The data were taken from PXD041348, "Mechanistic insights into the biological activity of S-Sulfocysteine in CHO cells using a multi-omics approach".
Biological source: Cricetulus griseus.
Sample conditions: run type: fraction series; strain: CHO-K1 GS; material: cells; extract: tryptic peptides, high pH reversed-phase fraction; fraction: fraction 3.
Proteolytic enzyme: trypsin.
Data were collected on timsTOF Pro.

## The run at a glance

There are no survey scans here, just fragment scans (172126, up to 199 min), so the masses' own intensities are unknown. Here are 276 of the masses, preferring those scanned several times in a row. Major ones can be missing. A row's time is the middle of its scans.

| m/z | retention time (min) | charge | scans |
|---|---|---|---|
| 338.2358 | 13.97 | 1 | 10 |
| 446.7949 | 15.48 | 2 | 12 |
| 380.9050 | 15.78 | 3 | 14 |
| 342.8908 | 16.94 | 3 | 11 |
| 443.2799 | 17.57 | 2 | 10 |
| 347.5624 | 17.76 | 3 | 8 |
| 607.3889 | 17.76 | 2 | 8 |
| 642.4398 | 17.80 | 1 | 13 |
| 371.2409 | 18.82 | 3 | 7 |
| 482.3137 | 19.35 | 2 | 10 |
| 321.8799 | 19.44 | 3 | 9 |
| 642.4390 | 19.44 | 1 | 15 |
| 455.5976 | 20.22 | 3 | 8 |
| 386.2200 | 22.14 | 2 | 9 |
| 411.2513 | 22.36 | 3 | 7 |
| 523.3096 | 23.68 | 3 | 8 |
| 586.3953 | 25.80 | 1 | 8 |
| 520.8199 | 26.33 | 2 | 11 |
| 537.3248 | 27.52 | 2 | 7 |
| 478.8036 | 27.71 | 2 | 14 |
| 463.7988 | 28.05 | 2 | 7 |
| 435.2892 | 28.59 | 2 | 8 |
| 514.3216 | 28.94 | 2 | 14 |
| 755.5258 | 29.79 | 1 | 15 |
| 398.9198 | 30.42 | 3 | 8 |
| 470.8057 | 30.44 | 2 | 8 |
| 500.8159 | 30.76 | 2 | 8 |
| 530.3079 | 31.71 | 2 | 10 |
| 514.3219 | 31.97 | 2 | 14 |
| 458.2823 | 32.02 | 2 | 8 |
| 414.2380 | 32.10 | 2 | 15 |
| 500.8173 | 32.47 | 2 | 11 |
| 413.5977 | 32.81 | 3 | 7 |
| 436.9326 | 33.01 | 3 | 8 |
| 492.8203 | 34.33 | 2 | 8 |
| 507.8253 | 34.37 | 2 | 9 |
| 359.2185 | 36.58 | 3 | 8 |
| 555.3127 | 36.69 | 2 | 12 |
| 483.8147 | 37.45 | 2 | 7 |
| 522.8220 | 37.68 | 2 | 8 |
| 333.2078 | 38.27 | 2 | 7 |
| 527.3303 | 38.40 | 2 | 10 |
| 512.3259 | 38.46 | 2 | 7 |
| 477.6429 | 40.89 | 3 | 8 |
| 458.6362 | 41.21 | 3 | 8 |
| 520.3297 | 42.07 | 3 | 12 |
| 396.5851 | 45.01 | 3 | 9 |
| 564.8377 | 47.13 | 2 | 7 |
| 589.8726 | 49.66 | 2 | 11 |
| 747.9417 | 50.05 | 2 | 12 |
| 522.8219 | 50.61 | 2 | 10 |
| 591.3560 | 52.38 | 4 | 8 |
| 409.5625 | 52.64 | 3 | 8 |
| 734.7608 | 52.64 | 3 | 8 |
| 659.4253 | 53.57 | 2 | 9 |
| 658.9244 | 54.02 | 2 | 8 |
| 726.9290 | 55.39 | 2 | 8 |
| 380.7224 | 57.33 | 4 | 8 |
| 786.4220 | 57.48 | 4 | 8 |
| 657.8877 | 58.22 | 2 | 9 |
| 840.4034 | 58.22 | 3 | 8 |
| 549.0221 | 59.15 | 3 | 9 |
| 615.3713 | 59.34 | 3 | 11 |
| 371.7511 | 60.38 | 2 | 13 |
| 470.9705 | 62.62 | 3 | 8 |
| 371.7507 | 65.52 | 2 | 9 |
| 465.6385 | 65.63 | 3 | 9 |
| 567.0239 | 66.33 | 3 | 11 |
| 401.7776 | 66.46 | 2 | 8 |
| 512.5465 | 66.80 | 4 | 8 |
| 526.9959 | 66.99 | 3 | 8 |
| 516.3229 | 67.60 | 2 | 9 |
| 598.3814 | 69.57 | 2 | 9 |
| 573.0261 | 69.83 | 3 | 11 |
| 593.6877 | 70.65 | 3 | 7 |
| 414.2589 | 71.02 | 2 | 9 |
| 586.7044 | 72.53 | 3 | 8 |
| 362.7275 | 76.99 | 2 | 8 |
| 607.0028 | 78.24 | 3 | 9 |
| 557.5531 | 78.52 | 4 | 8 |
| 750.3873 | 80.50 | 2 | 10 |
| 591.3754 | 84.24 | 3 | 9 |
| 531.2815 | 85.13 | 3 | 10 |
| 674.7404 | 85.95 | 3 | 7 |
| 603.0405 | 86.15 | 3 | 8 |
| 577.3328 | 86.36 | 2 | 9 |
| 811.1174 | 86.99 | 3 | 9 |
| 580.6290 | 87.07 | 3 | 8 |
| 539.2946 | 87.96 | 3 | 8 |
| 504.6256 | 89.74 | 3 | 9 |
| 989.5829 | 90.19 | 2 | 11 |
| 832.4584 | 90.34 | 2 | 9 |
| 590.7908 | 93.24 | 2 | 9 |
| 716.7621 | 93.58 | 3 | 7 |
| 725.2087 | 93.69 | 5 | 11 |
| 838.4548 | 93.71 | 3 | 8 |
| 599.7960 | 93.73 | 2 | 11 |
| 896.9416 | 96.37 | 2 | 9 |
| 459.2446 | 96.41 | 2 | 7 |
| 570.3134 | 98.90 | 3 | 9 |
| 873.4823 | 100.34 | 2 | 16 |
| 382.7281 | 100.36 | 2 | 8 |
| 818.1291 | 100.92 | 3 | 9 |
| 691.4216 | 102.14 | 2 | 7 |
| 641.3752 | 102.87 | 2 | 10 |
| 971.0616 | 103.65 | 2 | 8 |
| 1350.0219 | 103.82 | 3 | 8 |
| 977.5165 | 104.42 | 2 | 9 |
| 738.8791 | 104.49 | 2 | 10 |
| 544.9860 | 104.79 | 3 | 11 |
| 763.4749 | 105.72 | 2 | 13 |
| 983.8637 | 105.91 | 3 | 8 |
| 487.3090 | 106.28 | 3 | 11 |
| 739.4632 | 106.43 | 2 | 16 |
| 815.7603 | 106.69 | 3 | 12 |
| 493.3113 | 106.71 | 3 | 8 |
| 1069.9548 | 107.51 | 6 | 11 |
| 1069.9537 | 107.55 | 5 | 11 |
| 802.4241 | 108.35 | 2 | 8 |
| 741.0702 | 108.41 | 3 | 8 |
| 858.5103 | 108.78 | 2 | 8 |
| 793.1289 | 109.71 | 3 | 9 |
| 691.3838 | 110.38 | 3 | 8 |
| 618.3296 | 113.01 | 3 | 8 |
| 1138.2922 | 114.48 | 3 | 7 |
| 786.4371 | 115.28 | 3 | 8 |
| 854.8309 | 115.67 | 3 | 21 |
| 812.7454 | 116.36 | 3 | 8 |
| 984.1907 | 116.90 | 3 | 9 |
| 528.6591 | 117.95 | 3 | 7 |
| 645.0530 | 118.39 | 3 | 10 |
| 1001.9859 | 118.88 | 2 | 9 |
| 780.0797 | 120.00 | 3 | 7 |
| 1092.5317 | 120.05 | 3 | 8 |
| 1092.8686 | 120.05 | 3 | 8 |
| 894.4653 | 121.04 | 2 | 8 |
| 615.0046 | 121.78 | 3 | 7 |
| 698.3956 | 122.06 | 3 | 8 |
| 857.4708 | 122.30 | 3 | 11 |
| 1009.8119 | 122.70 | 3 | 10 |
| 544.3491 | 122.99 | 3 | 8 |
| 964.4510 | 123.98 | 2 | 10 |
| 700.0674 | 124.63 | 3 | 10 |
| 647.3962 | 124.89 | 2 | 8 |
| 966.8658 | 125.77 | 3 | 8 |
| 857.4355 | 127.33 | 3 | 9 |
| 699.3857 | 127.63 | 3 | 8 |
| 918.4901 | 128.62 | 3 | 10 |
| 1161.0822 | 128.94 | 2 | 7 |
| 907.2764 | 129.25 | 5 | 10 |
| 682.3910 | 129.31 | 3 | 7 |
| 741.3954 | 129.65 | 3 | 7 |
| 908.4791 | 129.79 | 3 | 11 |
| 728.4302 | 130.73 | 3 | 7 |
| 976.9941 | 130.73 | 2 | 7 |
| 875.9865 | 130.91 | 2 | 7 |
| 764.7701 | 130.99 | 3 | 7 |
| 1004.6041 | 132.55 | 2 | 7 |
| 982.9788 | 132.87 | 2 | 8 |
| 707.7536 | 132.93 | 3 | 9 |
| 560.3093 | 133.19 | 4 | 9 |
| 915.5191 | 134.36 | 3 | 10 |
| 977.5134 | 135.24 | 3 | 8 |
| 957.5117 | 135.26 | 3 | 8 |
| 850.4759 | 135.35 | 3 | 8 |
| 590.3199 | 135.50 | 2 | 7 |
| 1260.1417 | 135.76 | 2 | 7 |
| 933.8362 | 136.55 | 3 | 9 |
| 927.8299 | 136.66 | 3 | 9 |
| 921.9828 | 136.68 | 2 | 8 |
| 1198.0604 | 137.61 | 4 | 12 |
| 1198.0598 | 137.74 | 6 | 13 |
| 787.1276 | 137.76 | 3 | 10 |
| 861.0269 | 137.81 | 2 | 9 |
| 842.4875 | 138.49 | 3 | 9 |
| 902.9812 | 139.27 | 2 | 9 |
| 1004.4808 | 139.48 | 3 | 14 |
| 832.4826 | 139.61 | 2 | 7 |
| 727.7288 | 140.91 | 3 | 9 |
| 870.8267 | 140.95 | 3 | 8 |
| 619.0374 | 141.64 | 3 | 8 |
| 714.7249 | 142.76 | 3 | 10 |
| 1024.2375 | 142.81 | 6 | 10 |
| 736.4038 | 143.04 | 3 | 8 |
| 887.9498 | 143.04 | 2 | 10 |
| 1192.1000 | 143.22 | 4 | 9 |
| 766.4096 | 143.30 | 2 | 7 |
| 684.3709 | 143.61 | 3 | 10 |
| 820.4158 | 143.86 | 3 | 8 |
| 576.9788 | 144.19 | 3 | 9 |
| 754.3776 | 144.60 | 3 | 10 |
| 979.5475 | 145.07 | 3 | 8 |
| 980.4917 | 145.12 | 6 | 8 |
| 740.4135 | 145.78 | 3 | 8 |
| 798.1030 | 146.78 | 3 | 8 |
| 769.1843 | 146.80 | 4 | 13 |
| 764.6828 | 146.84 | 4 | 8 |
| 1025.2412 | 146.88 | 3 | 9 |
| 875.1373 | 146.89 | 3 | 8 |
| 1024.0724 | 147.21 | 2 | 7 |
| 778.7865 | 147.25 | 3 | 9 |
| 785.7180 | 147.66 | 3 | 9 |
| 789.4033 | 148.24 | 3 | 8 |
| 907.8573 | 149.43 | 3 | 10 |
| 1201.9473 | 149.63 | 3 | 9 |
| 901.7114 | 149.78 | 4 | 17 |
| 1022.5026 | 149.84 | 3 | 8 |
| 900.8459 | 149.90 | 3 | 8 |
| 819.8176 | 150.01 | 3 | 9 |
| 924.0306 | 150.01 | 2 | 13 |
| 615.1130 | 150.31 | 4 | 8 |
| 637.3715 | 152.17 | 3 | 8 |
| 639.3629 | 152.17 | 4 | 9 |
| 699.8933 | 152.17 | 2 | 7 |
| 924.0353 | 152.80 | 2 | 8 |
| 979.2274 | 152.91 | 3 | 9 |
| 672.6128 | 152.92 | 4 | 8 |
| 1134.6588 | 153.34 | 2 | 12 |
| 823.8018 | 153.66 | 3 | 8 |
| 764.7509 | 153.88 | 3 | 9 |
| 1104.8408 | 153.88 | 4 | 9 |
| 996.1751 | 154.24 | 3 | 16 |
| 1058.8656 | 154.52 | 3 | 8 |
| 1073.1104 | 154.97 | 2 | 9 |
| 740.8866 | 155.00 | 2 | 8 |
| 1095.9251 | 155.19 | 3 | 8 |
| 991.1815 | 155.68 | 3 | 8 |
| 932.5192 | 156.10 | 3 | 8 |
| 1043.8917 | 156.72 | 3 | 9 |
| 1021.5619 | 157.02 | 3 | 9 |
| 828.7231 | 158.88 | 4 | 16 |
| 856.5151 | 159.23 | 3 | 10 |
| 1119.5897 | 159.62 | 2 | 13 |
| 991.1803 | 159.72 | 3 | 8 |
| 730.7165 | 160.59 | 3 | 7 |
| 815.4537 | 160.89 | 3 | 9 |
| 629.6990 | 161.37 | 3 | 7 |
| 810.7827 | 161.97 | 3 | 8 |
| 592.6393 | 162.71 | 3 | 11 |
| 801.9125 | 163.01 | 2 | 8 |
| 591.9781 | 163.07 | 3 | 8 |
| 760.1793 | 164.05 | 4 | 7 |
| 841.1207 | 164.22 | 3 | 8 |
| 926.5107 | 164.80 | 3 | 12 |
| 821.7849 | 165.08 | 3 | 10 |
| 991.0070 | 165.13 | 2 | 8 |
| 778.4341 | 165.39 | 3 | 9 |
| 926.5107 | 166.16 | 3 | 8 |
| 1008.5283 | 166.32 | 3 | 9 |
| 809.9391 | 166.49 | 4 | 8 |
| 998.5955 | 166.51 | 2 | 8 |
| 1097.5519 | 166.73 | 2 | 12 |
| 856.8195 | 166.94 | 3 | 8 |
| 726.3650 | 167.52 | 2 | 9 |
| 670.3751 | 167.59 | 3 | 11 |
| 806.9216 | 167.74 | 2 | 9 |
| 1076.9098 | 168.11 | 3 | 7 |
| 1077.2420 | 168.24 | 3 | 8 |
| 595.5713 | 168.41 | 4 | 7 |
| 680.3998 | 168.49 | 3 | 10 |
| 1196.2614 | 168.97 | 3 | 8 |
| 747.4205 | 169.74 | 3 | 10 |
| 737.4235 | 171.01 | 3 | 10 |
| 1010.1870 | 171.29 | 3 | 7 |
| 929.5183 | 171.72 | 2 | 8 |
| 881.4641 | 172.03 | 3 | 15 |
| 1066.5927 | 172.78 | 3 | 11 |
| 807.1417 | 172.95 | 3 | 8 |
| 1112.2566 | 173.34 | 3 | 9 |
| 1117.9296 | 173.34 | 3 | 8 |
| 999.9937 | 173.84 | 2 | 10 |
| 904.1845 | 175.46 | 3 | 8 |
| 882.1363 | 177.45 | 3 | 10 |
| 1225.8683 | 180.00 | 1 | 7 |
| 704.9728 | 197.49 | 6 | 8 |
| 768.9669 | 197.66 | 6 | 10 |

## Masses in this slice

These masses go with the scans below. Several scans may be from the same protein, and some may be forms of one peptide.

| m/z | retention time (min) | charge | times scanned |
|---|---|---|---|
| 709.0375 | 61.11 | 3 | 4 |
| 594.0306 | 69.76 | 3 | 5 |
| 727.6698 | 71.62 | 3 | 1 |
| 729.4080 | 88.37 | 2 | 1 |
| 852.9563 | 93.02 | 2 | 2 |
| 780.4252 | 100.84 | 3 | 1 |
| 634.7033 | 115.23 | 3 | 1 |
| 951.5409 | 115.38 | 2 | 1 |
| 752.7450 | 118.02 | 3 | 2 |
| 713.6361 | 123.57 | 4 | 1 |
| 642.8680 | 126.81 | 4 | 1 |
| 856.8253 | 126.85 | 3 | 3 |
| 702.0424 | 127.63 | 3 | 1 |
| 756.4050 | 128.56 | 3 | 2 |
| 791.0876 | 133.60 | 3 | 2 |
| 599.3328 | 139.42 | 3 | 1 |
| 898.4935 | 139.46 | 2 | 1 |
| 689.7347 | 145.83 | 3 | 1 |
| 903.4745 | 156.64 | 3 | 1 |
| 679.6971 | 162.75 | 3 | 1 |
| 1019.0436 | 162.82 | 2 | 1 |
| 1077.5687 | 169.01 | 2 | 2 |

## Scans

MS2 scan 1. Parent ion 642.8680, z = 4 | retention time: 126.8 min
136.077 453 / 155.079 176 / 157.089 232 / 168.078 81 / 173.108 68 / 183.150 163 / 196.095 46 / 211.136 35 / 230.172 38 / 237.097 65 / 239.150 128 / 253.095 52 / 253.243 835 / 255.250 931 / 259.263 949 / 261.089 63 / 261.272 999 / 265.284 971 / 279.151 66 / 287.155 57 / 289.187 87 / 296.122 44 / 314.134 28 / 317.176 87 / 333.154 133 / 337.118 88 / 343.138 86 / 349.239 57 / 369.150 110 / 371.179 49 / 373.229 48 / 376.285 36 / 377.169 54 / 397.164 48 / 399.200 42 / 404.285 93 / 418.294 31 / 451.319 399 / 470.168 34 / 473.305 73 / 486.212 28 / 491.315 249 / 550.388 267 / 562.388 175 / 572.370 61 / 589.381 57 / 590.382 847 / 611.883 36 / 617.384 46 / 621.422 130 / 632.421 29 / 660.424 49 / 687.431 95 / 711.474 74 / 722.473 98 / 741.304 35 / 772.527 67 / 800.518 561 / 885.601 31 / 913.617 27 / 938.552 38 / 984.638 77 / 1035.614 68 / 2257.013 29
Ranked matches:
1) [TMTpro]-VSVPLIAQGNSYPSETAVK[TMTpro] (almost certain)
Labelled peaks: {"451.319": "y(1)", "550.388": "y(2)", "621.422": "y(3)", "722.473": "y(4)", "938.552": "y(6)", "1035.614": "y(7)", "404.285": "b(1)", "491.315": "b(2)", "590.382": "b(3)", "687.431": "b(4)", "800.518": "b(5)", "913.617": "b(6)", "984.638": "b(7)", "473.305": "b(2)-H2O", "572.370": "b(3)-H2O", "376.285": "a(1)", "562.388": "a(3)", "772.527": "a(5)", "296.122": "int(PSE-H2O)", "314.134": "int(PSE)", "136.077": "immonium Y"}

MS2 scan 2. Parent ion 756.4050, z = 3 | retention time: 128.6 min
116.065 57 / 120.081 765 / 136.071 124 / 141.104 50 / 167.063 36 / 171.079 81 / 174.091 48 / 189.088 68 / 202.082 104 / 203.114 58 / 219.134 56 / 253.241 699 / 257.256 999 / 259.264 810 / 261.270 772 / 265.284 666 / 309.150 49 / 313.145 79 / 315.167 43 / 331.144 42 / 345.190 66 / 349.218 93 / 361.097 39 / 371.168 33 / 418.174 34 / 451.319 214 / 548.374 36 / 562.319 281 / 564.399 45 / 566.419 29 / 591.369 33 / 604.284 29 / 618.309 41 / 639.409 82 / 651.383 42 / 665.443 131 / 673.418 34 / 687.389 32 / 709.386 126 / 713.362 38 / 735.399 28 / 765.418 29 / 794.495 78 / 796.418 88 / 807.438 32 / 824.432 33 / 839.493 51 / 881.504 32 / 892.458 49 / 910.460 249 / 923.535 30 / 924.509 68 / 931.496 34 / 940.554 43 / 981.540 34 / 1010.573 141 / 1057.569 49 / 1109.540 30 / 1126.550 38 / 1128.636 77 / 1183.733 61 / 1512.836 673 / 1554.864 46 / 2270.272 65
Ranked matches:
1) [TMTpro]-EGAFSNFSISEETIK[TMTpro] (almost certain)
Labelled peaks: {"451.319": "y(1)", "564.399": "y(2)", "665.443": "y(3)", "794.495": "y(4)", "923.535": "y(5)", "1010.573": "y(6)", "562.319": "b(3)", "709.386": "b(4)", "796.418": "b(5)", "910.460": "b(6)", "892.458": "b(6)-H2O", "1126.550": "b(8)-H2O", "120.081": "immonium F"}

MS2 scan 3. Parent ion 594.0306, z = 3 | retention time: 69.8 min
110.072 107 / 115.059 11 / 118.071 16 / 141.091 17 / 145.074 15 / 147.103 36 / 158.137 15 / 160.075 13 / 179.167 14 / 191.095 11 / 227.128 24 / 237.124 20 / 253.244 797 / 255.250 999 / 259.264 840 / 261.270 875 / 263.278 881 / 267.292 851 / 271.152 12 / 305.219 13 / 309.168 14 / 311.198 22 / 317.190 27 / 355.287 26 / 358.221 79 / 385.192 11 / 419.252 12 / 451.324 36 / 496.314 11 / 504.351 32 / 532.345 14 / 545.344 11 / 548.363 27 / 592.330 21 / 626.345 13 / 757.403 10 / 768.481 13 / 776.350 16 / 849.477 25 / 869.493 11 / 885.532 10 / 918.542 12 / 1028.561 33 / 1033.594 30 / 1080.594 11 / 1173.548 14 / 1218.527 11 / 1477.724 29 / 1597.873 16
Ranked matches: unassigned

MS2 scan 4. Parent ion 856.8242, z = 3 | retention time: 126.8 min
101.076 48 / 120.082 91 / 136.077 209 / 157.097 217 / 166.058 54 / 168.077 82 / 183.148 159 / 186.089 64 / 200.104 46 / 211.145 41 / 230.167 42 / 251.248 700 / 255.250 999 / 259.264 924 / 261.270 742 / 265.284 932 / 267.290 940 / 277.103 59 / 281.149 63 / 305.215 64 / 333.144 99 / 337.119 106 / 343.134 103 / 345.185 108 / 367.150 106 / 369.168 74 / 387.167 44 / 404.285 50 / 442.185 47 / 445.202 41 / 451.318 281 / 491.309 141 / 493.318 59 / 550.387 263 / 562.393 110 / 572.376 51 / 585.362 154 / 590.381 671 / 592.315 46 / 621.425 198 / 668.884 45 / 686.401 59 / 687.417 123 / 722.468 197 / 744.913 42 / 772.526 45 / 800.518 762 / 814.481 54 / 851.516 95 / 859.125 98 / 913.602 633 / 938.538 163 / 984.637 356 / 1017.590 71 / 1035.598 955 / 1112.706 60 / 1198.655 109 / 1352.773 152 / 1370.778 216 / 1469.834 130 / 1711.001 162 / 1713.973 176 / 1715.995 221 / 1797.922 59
Same neutral mass as scan 1, at another charge and at about the same time. Shared peaks include that scan's b(6), b(7), y(1), y(2), y(3), y(4), y(6) and y(7).
Ranked matches:
1) [TMTpro]-VSVPLIAQGNSYPSETAVK[TMTpro] (almost certain)
Labelled peaks: {"451.318": "y(1)", "550.387": "y(2)", "621.425": "y(3)", "722.468": "y(4)", "851.516": "y(5)", "938.538": "y(6)", "1035.598": "y(7)", "1198.655": "y(8)", "404.285": "b(1)", "491.309": "b(2)", "590.381": "b(3)", "800.518": "b(5)", "913.602": "b(6)", "984.637": "b(7)", "1112.706": "b(8)", "1370.778": "b(11)", "1017.590": "y(7)-H2O", "572.376": "b(3)-H2O", "1352.773": "b(11)-H2O", "562.393": "a(3)", "772.526": "a(5)", "183.148": "int(PL-CO)", "200.104": "int(AQ)", "211.145": "int(PL)", "136.077": "immonium Y", "305.215": "intact tag"}

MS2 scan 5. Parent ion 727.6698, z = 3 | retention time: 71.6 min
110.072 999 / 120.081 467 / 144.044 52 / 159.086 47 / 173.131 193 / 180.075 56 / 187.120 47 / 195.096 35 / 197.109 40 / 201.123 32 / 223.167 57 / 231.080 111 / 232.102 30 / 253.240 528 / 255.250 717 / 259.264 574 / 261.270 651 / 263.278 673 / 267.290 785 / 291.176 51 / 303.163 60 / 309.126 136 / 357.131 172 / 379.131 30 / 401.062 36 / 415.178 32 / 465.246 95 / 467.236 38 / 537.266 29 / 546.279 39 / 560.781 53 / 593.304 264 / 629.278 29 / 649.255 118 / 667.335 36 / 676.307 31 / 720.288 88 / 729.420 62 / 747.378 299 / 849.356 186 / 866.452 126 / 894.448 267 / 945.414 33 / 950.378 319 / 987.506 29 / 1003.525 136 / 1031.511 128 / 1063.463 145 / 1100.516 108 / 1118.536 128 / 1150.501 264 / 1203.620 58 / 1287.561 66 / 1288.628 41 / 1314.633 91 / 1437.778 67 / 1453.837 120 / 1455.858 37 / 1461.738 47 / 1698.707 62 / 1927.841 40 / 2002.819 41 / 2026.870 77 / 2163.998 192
Ranked matches:
1) [TMTpro]-C[Carbamidomethyl]QPGFHSLTEAGC[Carbamidomethyl]RPC[Carbamidomethyl] (almost certain)
Labelled peaks: {"649.255": "y(5)", "720.288": "y(6)", "950.378": "y(8)", "1063.463": "y(9)", "1150.501": "y(10)", "1287.561": "y(11)", "465.246": "b(1)", "593.304": "b(2)", "747.378": "b(4)", "894.448": "b(5)", "1031.511": "b(6)", "1118.536": "b(7)", "415.178": "y(3)-NH3", "1100.516": "b(7)-H2O", "866.452": "a(5)", "110.072": "immonium H", "120.081": "immonium F"}

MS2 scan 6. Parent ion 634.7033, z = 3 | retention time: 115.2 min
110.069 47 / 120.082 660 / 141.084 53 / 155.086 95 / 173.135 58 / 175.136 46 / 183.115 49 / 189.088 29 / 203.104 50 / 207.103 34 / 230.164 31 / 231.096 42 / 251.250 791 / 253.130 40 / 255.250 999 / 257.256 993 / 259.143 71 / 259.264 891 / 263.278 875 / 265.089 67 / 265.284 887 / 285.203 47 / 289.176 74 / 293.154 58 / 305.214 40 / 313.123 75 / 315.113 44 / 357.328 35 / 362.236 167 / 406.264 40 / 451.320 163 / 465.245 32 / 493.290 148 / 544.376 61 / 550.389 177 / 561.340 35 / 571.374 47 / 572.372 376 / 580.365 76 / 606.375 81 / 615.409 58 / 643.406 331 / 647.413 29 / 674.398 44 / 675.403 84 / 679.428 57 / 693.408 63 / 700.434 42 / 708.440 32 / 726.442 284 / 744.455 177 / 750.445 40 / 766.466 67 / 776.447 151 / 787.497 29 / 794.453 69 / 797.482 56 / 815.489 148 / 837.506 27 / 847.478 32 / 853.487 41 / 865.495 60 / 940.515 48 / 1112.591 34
Ranked matches:
1) [TMTpro]-GPLATAFSSSEVK[TMTpro] (highly likely)
Labelled peaks: {"451.320": "y(1)", "550.389": "y(2)", "679.428": "y(3)", "766.466": "y(4)", "853.487": "y(5)", "940.515": "y(6)", "362.236": "b(1)", "572.372": "b(3)", "643.406": "b(4)", "744.455": "b(5)", "815.489": "b(6)", "726.442": "b(5)-H2O", "797.482": "b(6)-H2O", "544.376": "a(3)", "615.409": "a(4)", "787.497": "a(6)", "120.082": "immonium F", "305.214": "intact tag"}

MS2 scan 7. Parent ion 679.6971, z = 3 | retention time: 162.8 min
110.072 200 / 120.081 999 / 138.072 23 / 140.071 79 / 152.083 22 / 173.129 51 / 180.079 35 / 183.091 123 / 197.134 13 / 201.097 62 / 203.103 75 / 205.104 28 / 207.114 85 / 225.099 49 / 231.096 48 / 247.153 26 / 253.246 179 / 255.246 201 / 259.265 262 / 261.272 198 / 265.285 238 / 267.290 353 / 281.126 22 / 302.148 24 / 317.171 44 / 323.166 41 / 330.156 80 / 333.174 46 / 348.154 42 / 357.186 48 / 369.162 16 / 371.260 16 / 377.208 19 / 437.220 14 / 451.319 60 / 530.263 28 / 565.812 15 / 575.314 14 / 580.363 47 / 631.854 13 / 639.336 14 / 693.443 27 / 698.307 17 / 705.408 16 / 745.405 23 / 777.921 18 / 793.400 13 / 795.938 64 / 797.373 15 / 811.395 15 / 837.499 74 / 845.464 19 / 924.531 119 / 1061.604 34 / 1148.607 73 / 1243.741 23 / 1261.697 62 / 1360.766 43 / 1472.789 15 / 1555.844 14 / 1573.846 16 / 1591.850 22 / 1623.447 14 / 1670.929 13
Ranked matches:
1) [Acetyl]-ASFVTEVLSHSGSLEK[TMTpro] (almost certain)
Labelled peaks: {"451.319": "y(1)", "580.363": "y(2)", "693.443": "y(3)", "837.499": "y(5)", "924.531": "y(6)", "1061.604": "y(7)", "1148.607": "y(8)", "1261.697": "y(9)", "1360.766": "y(10)", "745.405": "y(11)^2", "795.938": "y(12)^2", "845.464": "y(13)^2", "348.154": "b(3)", "565.812": "y(8)-H2O^2", "1472.789": "y(11)-NH3", "1573.846": "y(12)-NH3", "530.263": "b(5)-H2O", "203.103": "int(TE-CO)", "225.099": "int(SH)", "231.096": "int(TE)", "110.072": "immonium H", "120.081": "immonium F"}

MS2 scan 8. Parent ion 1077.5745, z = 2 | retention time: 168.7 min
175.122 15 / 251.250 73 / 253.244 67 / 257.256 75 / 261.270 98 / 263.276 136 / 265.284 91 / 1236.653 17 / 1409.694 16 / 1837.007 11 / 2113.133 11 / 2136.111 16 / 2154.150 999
Ranked matches:
1) [TMTpro]-LSTEDC[Carbamidomethyl]LIPLFSDALR (about even)
Labelled peaks: {"175.122": "y(1)", "1236.653": "b(8)", "2154.150": "precursor"}

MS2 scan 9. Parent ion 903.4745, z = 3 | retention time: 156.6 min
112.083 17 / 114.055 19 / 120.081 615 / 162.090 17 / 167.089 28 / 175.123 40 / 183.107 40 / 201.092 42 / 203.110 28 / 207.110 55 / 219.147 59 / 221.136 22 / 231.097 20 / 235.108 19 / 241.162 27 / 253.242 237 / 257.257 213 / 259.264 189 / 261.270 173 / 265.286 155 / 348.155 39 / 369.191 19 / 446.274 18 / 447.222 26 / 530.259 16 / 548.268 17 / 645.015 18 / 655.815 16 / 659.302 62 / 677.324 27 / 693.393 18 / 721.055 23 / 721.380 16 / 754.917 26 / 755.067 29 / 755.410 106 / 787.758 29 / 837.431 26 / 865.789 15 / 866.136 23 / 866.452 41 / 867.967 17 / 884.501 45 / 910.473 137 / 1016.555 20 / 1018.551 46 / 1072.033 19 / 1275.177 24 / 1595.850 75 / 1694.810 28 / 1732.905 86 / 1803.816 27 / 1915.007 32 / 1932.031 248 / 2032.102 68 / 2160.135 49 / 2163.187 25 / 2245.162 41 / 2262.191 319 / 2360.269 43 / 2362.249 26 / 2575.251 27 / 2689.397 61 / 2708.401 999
Relative to scan 7, this peptide measures about 671.33 Da heavier. Shared peaks include that scan's b(3). Moved by the same mass: that scan's y(6) to 1595.850 (y(12) here), y(7) to 1732.905 (y(13) here), y(10) to 2032.102 (y(16) here).
Ranked matches:
1) [Acetyl]-ASFVTEVLSHSGSLEK[TMTpro]EDLGTR (highly likely)
Labelled peaks: {"446.274": "y(4)", "754.917": "y(11)^2", "1595.850": "y(12)", "1732.905": "y(13)", "910.473": "y(14)^2", "2032.102": "y(16)", "1016.555": "y(16)^2", "2262.191": "y(18)", "787.758": "y(19)^3", "865.789": "y(21)^3", "114.055": "b(1)", "348.155": "b(3)", "447.222": "b(4)", "548.268": "b(5)", "677.324": "b(6)", "1915.007": "y(15)-H2O", "530.259": "b(5)-H2O", "659.302": "b(6)-H2O", "2245.162": "b(18)-H2O", "2708.401": "precursor", "120.081": "immonium F"}

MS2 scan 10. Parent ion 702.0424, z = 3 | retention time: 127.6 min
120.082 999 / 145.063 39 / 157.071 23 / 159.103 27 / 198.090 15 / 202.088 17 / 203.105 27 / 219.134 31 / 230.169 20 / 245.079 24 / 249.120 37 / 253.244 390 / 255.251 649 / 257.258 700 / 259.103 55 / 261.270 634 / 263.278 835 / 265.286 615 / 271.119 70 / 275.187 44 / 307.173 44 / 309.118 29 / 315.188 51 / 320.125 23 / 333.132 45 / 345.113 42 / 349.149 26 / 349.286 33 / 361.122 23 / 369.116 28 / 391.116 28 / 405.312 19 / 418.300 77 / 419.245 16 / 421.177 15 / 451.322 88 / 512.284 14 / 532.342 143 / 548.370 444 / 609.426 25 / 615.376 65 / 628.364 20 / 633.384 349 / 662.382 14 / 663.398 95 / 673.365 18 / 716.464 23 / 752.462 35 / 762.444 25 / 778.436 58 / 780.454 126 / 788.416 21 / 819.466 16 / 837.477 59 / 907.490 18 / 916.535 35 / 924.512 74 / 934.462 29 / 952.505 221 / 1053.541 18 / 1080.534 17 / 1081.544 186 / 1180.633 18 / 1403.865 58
Ranked matches:
1) [TMTpro]-LNTFGDEVFNDPK[TMTpro] (almost certain)
Labelled peaks: {"451.322": "y(1)", "548.370": "y(2)", "663.398": "y(3)", "924.512": "y(5)", "512.284": "y(6)^2", "418.300": "b(1)", "532.342": "b(2)", "633.384": "b(3)", "780.454": "b(4)", "837.477": "b(5)", "952.505": "b(6)", "1081.544": "b(7)", "1180.633": "b(8)", "907.490": "y(5)-NH3", "615.376": "b(3)-H2O", "762.444": "b(4)-H2O", "819.466": "b(5)-H2O", "752.462": "a(4)", "320.125": "int(FGD)", "120.082": "immonium F"}

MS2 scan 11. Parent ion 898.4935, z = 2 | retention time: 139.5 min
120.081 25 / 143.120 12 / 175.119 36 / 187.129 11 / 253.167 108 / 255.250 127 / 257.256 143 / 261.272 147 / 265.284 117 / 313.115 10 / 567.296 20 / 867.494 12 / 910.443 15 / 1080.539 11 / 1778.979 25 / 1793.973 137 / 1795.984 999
Ranked matches:
1) [TMTpro]-AQDTFQTIEGIIR (about even)
Labelled peaks: {"175.119": "y(1)", "1795.984": "precursor", "120.081": "immonium F"}

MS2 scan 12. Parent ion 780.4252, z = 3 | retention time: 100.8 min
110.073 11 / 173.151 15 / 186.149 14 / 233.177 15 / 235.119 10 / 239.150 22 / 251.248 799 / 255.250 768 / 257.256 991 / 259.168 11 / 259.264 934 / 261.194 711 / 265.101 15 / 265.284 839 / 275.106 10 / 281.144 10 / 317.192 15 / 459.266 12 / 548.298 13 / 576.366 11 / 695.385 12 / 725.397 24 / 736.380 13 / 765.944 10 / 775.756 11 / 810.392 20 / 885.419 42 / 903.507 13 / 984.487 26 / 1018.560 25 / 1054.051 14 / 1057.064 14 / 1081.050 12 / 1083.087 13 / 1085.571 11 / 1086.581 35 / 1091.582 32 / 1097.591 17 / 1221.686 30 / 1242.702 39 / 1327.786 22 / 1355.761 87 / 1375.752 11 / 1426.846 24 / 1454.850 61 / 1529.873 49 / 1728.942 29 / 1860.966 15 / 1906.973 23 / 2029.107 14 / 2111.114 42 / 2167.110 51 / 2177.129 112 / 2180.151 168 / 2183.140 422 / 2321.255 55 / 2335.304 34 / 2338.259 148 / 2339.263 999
Ranked matches:
1) [TMTpro]-NEFDK[TMTpro]LVC[Carbamidomethyl]NC[Carbamidomethyl]K[TMTpro] (highly likely)
Labelled peaks: {"725.397": "y(3)", "885.419": "y(4)", "984.487": "y(5)", "1097.591": "y(6)", "1529.873": "y(7)", "548.298": "b(2)", "810.392": "b(4)", "1242.702": "b(5)", "1355.761": "b(6)", "1454.850": "b(7)", "1728.942": "b(9)", "1327.786": "a(6)", "1426.846": "a(7)", "2339.263": "precursor"}

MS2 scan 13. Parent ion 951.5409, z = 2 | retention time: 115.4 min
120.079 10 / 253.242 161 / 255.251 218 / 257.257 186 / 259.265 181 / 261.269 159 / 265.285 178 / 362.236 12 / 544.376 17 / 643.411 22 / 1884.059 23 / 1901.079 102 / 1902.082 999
Ranked matches:
1) [TMTpro]-GPLATAFSSSEVK[TMTpro] (about even)
Labelled peaks: {"362.236": "b(1)", "643.411": "b(4)", "544.376": "a(3)", "1902.082": "precursor", "120.079": "immonium F"}

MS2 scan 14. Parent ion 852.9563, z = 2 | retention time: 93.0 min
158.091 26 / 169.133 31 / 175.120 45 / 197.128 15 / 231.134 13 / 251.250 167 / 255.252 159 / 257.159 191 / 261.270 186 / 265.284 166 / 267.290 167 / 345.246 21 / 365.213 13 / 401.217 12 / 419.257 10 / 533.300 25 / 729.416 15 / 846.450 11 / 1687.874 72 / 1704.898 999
Ranked matches:
1) [TMTpro]-NNPVMSLQDQVR (highly likely)
Labelled peaks: {"175.120": "y(1)", "419.257": "b(1)", "533.300": "b(2)", "729.416": "b(4)", "158.091": "y(1)-NH3", "257.159": "y(2)-NH3", "1704.898": "precursor"}

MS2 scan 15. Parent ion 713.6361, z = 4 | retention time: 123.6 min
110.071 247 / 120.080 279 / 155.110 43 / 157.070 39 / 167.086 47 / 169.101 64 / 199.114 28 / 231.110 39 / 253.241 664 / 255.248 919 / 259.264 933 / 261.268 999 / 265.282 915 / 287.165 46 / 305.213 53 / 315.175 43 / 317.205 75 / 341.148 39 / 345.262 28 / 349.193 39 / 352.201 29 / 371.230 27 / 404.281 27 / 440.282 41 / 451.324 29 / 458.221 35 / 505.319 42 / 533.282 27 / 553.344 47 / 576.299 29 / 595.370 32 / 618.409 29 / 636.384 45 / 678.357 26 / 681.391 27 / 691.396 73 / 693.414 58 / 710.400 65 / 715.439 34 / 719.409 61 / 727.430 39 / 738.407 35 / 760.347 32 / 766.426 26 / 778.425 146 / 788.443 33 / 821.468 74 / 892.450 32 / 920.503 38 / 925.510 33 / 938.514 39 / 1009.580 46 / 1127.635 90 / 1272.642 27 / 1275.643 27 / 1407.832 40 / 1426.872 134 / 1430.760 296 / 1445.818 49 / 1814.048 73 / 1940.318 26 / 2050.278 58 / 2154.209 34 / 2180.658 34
Ranked matches: none found

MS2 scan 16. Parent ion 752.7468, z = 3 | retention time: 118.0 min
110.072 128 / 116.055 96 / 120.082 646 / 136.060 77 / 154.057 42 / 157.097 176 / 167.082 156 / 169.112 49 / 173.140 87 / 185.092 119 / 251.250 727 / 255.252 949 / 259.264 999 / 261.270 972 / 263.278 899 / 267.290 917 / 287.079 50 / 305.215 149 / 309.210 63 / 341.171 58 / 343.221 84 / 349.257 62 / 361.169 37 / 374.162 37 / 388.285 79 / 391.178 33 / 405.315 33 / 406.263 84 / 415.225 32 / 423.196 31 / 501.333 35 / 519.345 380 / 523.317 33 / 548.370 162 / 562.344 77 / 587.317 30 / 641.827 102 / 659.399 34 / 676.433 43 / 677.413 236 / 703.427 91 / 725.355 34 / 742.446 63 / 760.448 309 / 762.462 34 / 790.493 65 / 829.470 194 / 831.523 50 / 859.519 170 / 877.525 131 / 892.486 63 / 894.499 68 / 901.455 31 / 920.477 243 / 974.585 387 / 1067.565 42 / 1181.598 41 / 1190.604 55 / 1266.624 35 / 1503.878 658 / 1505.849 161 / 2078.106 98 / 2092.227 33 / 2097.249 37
Ranked matches:
1) [TMTpro]-TLPSGC[Carbamidomethyl]FNTPSIEK[TMTpro]P (almost certain)
Labelled peaks: {"548.370": "y(2)", "677.413": "y(3)", "790.493": "y(4)", "877.525": "y(5)", "974.585": "y(6)", "406.263": "b(1)", "519.345": "b(2)", "703.427": "b(4)", "760.448": "b(5)", "920.477": "b(6)", "1067.565": "b(7)", "1181.598": "b(8)", "659.399": "y(3)-H2O", "859.519": "y(5)-H2O", "501.333": "b(2)-H2O", "742.446": "b(5)-H2O", "892.486": "a(6)", "762.462": "int(SIEK[TMTpro])", "120.082": "immonium F", "305.215": "intact tag"}

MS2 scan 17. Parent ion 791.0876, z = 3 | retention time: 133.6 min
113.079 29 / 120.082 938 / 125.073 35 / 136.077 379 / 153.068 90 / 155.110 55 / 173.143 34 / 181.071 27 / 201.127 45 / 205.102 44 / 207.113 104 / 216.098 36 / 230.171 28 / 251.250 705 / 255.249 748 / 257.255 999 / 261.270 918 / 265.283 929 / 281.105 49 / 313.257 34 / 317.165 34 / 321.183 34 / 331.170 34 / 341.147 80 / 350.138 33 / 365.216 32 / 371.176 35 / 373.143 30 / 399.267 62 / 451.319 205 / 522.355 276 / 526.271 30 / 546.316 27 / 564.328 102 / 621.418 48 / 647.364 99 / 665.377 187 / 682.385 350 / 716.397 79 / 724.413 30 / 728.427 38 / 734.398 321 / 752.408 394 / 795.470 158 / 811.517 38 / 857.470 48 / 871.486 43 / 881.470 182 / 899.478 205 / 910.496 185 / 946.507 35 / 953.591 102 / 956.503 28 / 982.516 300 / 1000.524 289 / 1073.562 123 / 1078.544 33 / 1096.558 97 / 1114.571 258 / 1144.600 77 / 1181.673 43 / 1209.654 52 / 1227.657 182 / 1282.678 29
Ranked matches:
1) [TMTpro]-TASTSFTNIAYDLC[Carbamidomethyl]AK[TMTpro] (almost certain)
Labelled peaks: {"451.319": "y(1)", "522.355": "y(2)", "682.385": "y(3)", "795.470": "y(4)", "910.496": "y(5)", "1073.562": "y(6)", "1144.600": "y(7)", "564.328": "b(3)", "665.377": "b(4)", "752.408": "b(5)", "899.478": "b(6)", "1000.524": "b(7)", "1114.571": "b(8)", "1227.657": "b(9)", "546.316": "b(3)-H2O", "647.364": "b(4)-H2O", "734.398": "b(5)-H2O", "881.470": "b(6)-H2O", "982.516": "b(7)-H2O", "1096.558": "b(8)-H2O", "724.413": "a(5)", "871.486": "a(6)", "216.098": "int(TN)", "120.082": "immonium F", "136.077": "immonium Y"}

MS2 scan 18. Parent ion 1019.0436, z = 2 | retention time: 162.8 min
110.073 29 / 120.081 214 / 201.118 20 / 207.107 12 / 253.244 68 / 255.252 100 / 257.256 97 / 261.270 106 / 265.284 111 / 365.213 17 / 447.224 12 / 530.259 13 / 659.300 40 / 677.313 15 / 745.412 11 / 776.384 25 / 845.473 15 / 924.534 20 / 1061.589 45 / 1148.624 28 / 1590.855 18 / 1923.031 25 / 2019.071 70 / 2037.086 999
The same neutral mass as scan 7, at another charge and at about the same time. Shared peaks include that scan's y(6), y(7), y(8), y(11)^2 and y(13)^2.
Ranked matches:
1) [Acetyl]-ASFVTEVLSHSGSLEK[TMTpro] (almost certain)
Labelled peaks: {"924.534": "y(6)", "1061.589": "y(7)", "1148.624": "y(8)", "745.412": "y(11)^2", "1590.855": "y(12)", "845.473": "y(13)^2", "447.224": "b(4)", "677.313": "b(6)", "776.384": "b(7)", "530.259": "b(5)-H2O", "659.300": "b(6)-H2O", "2037.086": "precursor", "110.073": "immonium H", "120.081": "immonium F"}

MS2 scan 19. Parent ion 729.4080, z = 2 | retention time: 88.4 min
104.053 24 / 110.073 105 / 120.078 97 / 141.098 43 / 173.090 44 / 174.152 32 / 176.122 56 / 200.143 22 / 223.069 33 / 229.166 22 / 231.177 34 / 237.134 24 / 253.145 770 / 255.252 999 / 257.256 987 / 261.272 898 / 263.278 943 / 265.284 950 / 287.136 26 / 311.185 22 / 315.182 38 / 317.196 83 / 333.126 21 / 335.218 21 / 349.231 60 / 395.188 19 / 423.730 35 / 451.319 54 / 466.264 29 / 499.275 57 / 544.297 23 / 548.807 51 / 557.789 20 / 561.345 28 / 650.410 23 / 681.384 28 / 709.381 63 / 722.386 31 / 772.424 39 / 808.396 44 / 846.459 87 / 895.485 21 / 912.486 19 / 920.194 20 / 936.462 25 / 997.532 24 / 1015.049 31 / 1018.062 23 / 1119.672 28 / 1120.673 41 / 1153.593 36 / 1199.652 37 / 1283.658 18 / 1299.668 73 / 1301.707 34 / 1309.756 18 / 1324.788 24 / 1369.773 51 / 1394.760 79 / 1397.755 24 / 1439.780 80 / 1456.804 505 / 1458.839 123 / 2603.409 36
Ranked matches: unassigned

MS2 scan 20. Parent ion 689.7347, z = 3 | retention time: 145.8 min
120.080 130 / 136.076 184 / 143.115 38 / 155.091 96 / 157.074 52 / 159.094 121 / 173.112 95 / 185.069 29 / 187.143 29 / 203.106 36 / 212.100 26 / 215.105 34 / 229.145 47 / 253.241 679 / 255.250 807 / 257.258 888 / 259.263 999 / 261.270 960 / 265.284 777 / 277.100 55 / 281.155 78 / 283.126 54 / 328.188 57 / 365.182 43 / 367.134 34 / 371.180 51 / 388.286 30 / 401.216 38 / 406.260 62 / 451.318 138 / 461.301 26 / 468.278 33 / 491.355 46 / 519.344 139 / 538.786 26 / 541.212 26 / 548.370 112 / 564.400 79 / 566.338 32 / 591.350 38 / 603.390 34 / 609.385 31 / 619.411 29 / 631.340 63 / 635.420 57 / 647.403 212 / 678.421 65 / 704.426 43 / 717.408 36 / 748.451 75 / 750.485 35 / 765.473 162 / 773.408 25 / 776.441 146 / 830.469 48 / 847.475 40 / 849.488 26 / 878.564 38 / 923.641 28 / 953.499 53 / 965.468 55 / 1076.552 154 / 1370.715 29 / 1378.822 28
Ranked matches:
1) [TMTpro]-TLQEANDILSNLK[TMTpro] (almost certain)
Labelled peaks: {"451.318": "y(1)", "564.400": "y(2)", "765.473": "y(4)", "878.564": "y(5)", "406.260": "b(1)", "519.344": "b(2)", "647.403": "b(3)", "776.441": "b(4)", "847.475": "b(5)", "1076.552": "b(7)", "748.451": "y(4)-NH3", "491.355": "a(2)", "619.411": "a(3)"}

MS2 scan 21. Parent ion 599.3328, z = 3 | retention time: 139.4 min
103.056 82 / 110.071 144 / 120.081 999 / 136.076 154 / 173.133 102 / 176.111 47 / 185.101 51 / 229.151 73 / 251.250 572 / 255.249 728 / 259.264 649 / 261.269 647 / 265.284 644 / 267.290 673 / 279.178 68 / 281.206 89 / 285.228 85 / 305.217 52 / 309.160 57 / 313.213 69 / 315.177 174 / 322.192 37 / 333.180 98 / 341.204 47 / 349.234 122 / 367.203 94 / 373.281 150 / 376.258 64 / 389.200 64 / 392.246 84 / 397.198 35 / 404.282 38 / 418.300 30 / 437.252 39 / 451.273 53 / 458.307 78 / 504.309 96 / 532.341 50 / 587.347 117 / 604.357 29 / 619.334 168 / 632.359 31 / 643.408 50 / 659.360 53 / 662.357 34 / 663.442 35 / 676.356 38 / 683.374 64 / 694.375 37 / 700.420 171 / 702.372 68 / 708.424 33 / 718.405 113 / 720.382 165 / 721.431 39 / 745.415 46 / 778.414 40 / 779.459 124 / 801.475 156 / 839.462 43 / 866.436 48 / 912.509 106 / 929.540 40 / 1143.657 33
Ranked matches:
1) [TMTpro]-AQDTFQTIEGIIR (almost certain)
Labelled peaks: {"458.307": "y(4)", "587.347": "y(5)", "801.475": "y(7)", "929.540": "y(8)", "504.309": "b(2)", "619.334": "b(3)", "720.382": "b(4)", "912.509": "y(8)-NH3", "702.372": "b(4)-H2O", "120.081": "immonium F"}

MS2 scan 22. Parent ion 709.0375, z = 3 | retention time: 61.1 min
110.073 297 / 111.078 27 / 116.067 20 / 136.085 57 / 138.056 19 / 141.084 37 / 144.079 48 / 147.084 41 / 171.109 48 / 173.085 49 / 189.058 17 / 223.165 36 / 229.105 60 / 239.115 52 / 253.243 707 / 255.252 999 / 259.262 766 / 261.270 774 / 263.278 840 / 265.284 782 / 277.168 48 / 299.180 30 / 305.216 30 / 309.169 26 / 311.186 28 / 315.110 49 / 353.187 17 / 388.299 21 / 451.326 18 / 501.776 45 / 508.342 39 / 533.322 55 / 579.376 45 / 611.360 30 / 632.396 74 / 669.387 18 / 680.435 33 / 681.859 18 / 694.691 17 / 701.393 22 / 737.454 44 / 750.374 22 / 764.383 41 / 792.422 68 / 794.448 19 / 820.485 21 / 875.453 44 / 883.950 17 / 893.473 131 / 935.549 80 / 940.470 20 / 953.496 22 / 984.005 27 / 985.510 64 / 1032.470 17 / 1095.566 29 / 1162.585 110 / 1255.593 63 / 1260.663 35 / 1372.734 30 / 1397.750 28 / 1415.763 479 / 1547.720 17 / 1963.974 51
Ranked matches:
1) [TMTpro]-EVVC[Carbamidomethyl]THC[Carbamidomethyl]PTGTAGK[TMTpro] (highly likely)
Labelled peaks: {"451.326": "y(1)", "508.342": "y(2)", "579.376": "y(3)", "680.435": "y(4)", "737.454": "y(5)", "935.549": "y(7)", "1095.566": "y(8)", "533.322": "b(2)", "632.396": "b(3)", "792.422": "b(4)", "893.473": "b(5)", "820.485": "y(6)-H2O", "875.453": "b(5)-H2O", "110.073": "immonium H", "305.216": "intact tag", "111.078": "immonium H 13C"}

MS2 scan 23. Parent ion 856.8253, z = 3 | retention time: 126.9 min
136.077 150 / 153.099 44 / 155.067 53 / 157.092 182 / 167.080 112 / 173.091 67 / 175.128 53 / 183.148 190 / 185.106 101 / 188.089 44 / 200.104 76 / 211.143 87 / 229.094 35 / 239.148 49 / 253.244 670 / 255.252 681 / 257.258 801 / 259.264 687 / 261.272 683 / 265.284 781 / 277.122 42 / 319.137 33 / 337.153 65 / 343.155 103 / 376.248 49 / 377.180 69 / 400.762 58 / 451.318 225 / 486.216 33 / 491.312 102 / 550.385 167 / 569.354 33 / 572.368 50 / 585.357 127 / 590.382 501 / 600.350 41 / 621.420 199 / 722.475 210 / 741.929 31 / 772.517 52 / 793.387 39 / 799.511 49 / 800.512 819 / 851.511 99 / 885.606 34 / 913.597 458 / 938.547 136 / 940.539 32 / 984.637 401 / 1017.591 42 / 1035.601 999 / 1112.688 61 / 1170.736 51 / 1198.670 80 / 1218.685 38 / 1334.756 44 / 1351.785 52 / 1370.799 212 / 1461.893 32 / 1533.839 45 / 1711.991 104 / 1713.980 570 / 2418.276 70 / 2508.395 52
Same precursor as scan 4 and at about the same time. Shared peaks include that scan's y(1), y(2), y(3), y(4), y(5), y(6), y(7) and y(8).
Ranked matches:
1) [TMTpro]-VSVPLIAQGNSYPSETAVK[TMTpro] (almost certain)
Labelled peaks: {"451.318": "y(1)", "550.385": "y(2)", "621.420": "y(3)", "722.475": "y(4)", "851.511": "y(5)", "938.547": "y(6)", "1035.601": "y(7)", "1198.670": "y(8)", "491.312": "b(2)", "590.382": "b(3)", "800.512": "b(5)", "913.597": "b(6)", "984.637": "b(7)", "1112.688": "b(8)", "1370.799": "b(11)", "1533.839": "b(12)", "1017.591": "y(7)-H2O", "572.368": "b(3)-H2O", "772.517": "a(5)", "885.606": "a(6)", "173.091": "int(TA)", "183.148": "int(PL-CO)", "200.104": "int(AQ)", "211.143": "int(PL)", "486.216": "int(PSETA)", "136.077": "immonium Y"}

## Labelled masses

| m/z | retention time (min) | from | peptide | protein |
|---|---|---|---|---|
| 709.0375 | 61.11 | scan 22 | [TMTpro]-EVVC[Carbamidomethyl]THC[Carbamidomethyl]PTGTAGK[TMTpro] | Lamc1 |
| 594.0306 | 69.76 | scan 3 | not assigned | - |
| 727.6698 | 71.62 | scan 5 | [TMTpro]-C[Carbamidomethyl]QPGFHSLTEAGC[Carbamidomethyl]RPC[Carbamidomethyl] | Lamc1 |
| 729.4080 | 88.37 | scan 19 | not assigned | - |
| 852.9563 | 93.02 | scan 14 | [TMTpro]-NNPVMSLQDQVR | HS2ST1 |
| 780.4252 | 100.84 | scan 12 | [TMTpro]-NEFDK[TMTpro]LVC[Carbamidomethyl]NC[Carbamidomethyl]K[TMTpro] | Lamc1 |
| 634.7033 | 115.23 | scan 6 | [TMTpro]-GPLATAFSSSEVK[TMTpro] | Zw10 |
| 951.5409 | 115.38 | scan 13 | [TMTpro]-GPLATAFSSSEVK[TMTpro] (uncertain) | Zw10, if the peptide is right |
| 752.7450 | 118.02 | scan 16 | [TMTpro]-TLPSGC[Carbamidomethyl]FNTPSIEK[TMTpro]P | Lamc1 |
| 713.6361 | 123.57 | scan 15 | not assigned | - |
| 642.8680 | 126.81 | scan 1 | [TMTpro]-VSVPLIAQGNSYPSETAVK[TMTpro] | Lamc1 |
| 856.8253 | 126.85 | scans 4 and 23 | [TMTpro]-VSVPLIAQGNSYPSETAVK[TMTpro] | Lamc1 |
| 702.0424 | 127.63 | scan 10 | [TMTpro]-LNTFGDEVFNDPK[TMTpro] | Lamc1 |
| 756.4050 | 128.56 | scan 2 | [TMTpro]-EGAFSNFSISEETIK[TMTpro] | Ddx50 |
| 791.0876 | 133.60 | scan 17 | [TMTpro]-TASTSFTNIAYDLC[Carbamidomethyl]AK[TMTpro] | HS2ST1 |
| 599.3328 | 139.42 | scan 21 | [TMTpro]-AQDTFQTIEGIIR | Smg1 |
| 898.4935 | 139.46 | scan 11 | [TMTpro]-AQDTFQTIEGIIR (uncertain) | Smg1, if the peptide is right |
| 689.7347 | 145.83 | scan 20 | [TMTpro]-TLQEANDILSNLK[TMTpro] | Lamc1 |
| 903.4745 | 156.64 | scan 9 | [Acetyl]-ASFVTEVLSHSGSLEK[TMTpro]EDLGTR | Zw10 |
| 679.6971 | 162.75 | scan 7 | [Acetyl]-ASFVTEVLSHSGSLEK[TMTpro] | Zw10 |
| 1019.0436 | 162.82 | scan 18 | [Acetyl]-ASFVTEVLSHSGSLEK[TMTpro] | Zw10 |
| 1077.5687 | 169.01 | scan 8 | [TMTpro]-LSTEDC[Carbamidomethyl]LIPLFSDALR (uncertain) | Smg1, if the peptide is right |

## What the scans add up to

- Scans 1, 4, 5, 10, 12, 16, 20, 22 and 23: 7 peptides of Laminin subunit gamma-1 (Lamc1, A0A8C2LYC0). These scans cover residues 254-266, 296-306, 428-443, 602-620, 787-800, 1357-1369 and 1593-1607 of its 1607 residues.
- Scans 6, 7, 9 and 18: 3 peptides of Centromere/kinetochore protein zw10 homolog (Zw10, G3ILM5). These scans cover residues 2-23 and 746-758 of its 779 residues. Scan 13 may belong here too.
- Scans 14 and 17: 2 peptides of Heparan sulfate 2-O-sulfotransferase 1 (HS2ST1, A0A8C2LVE3). These scans cover residues 84-99 and 112-123 of its 356 residues.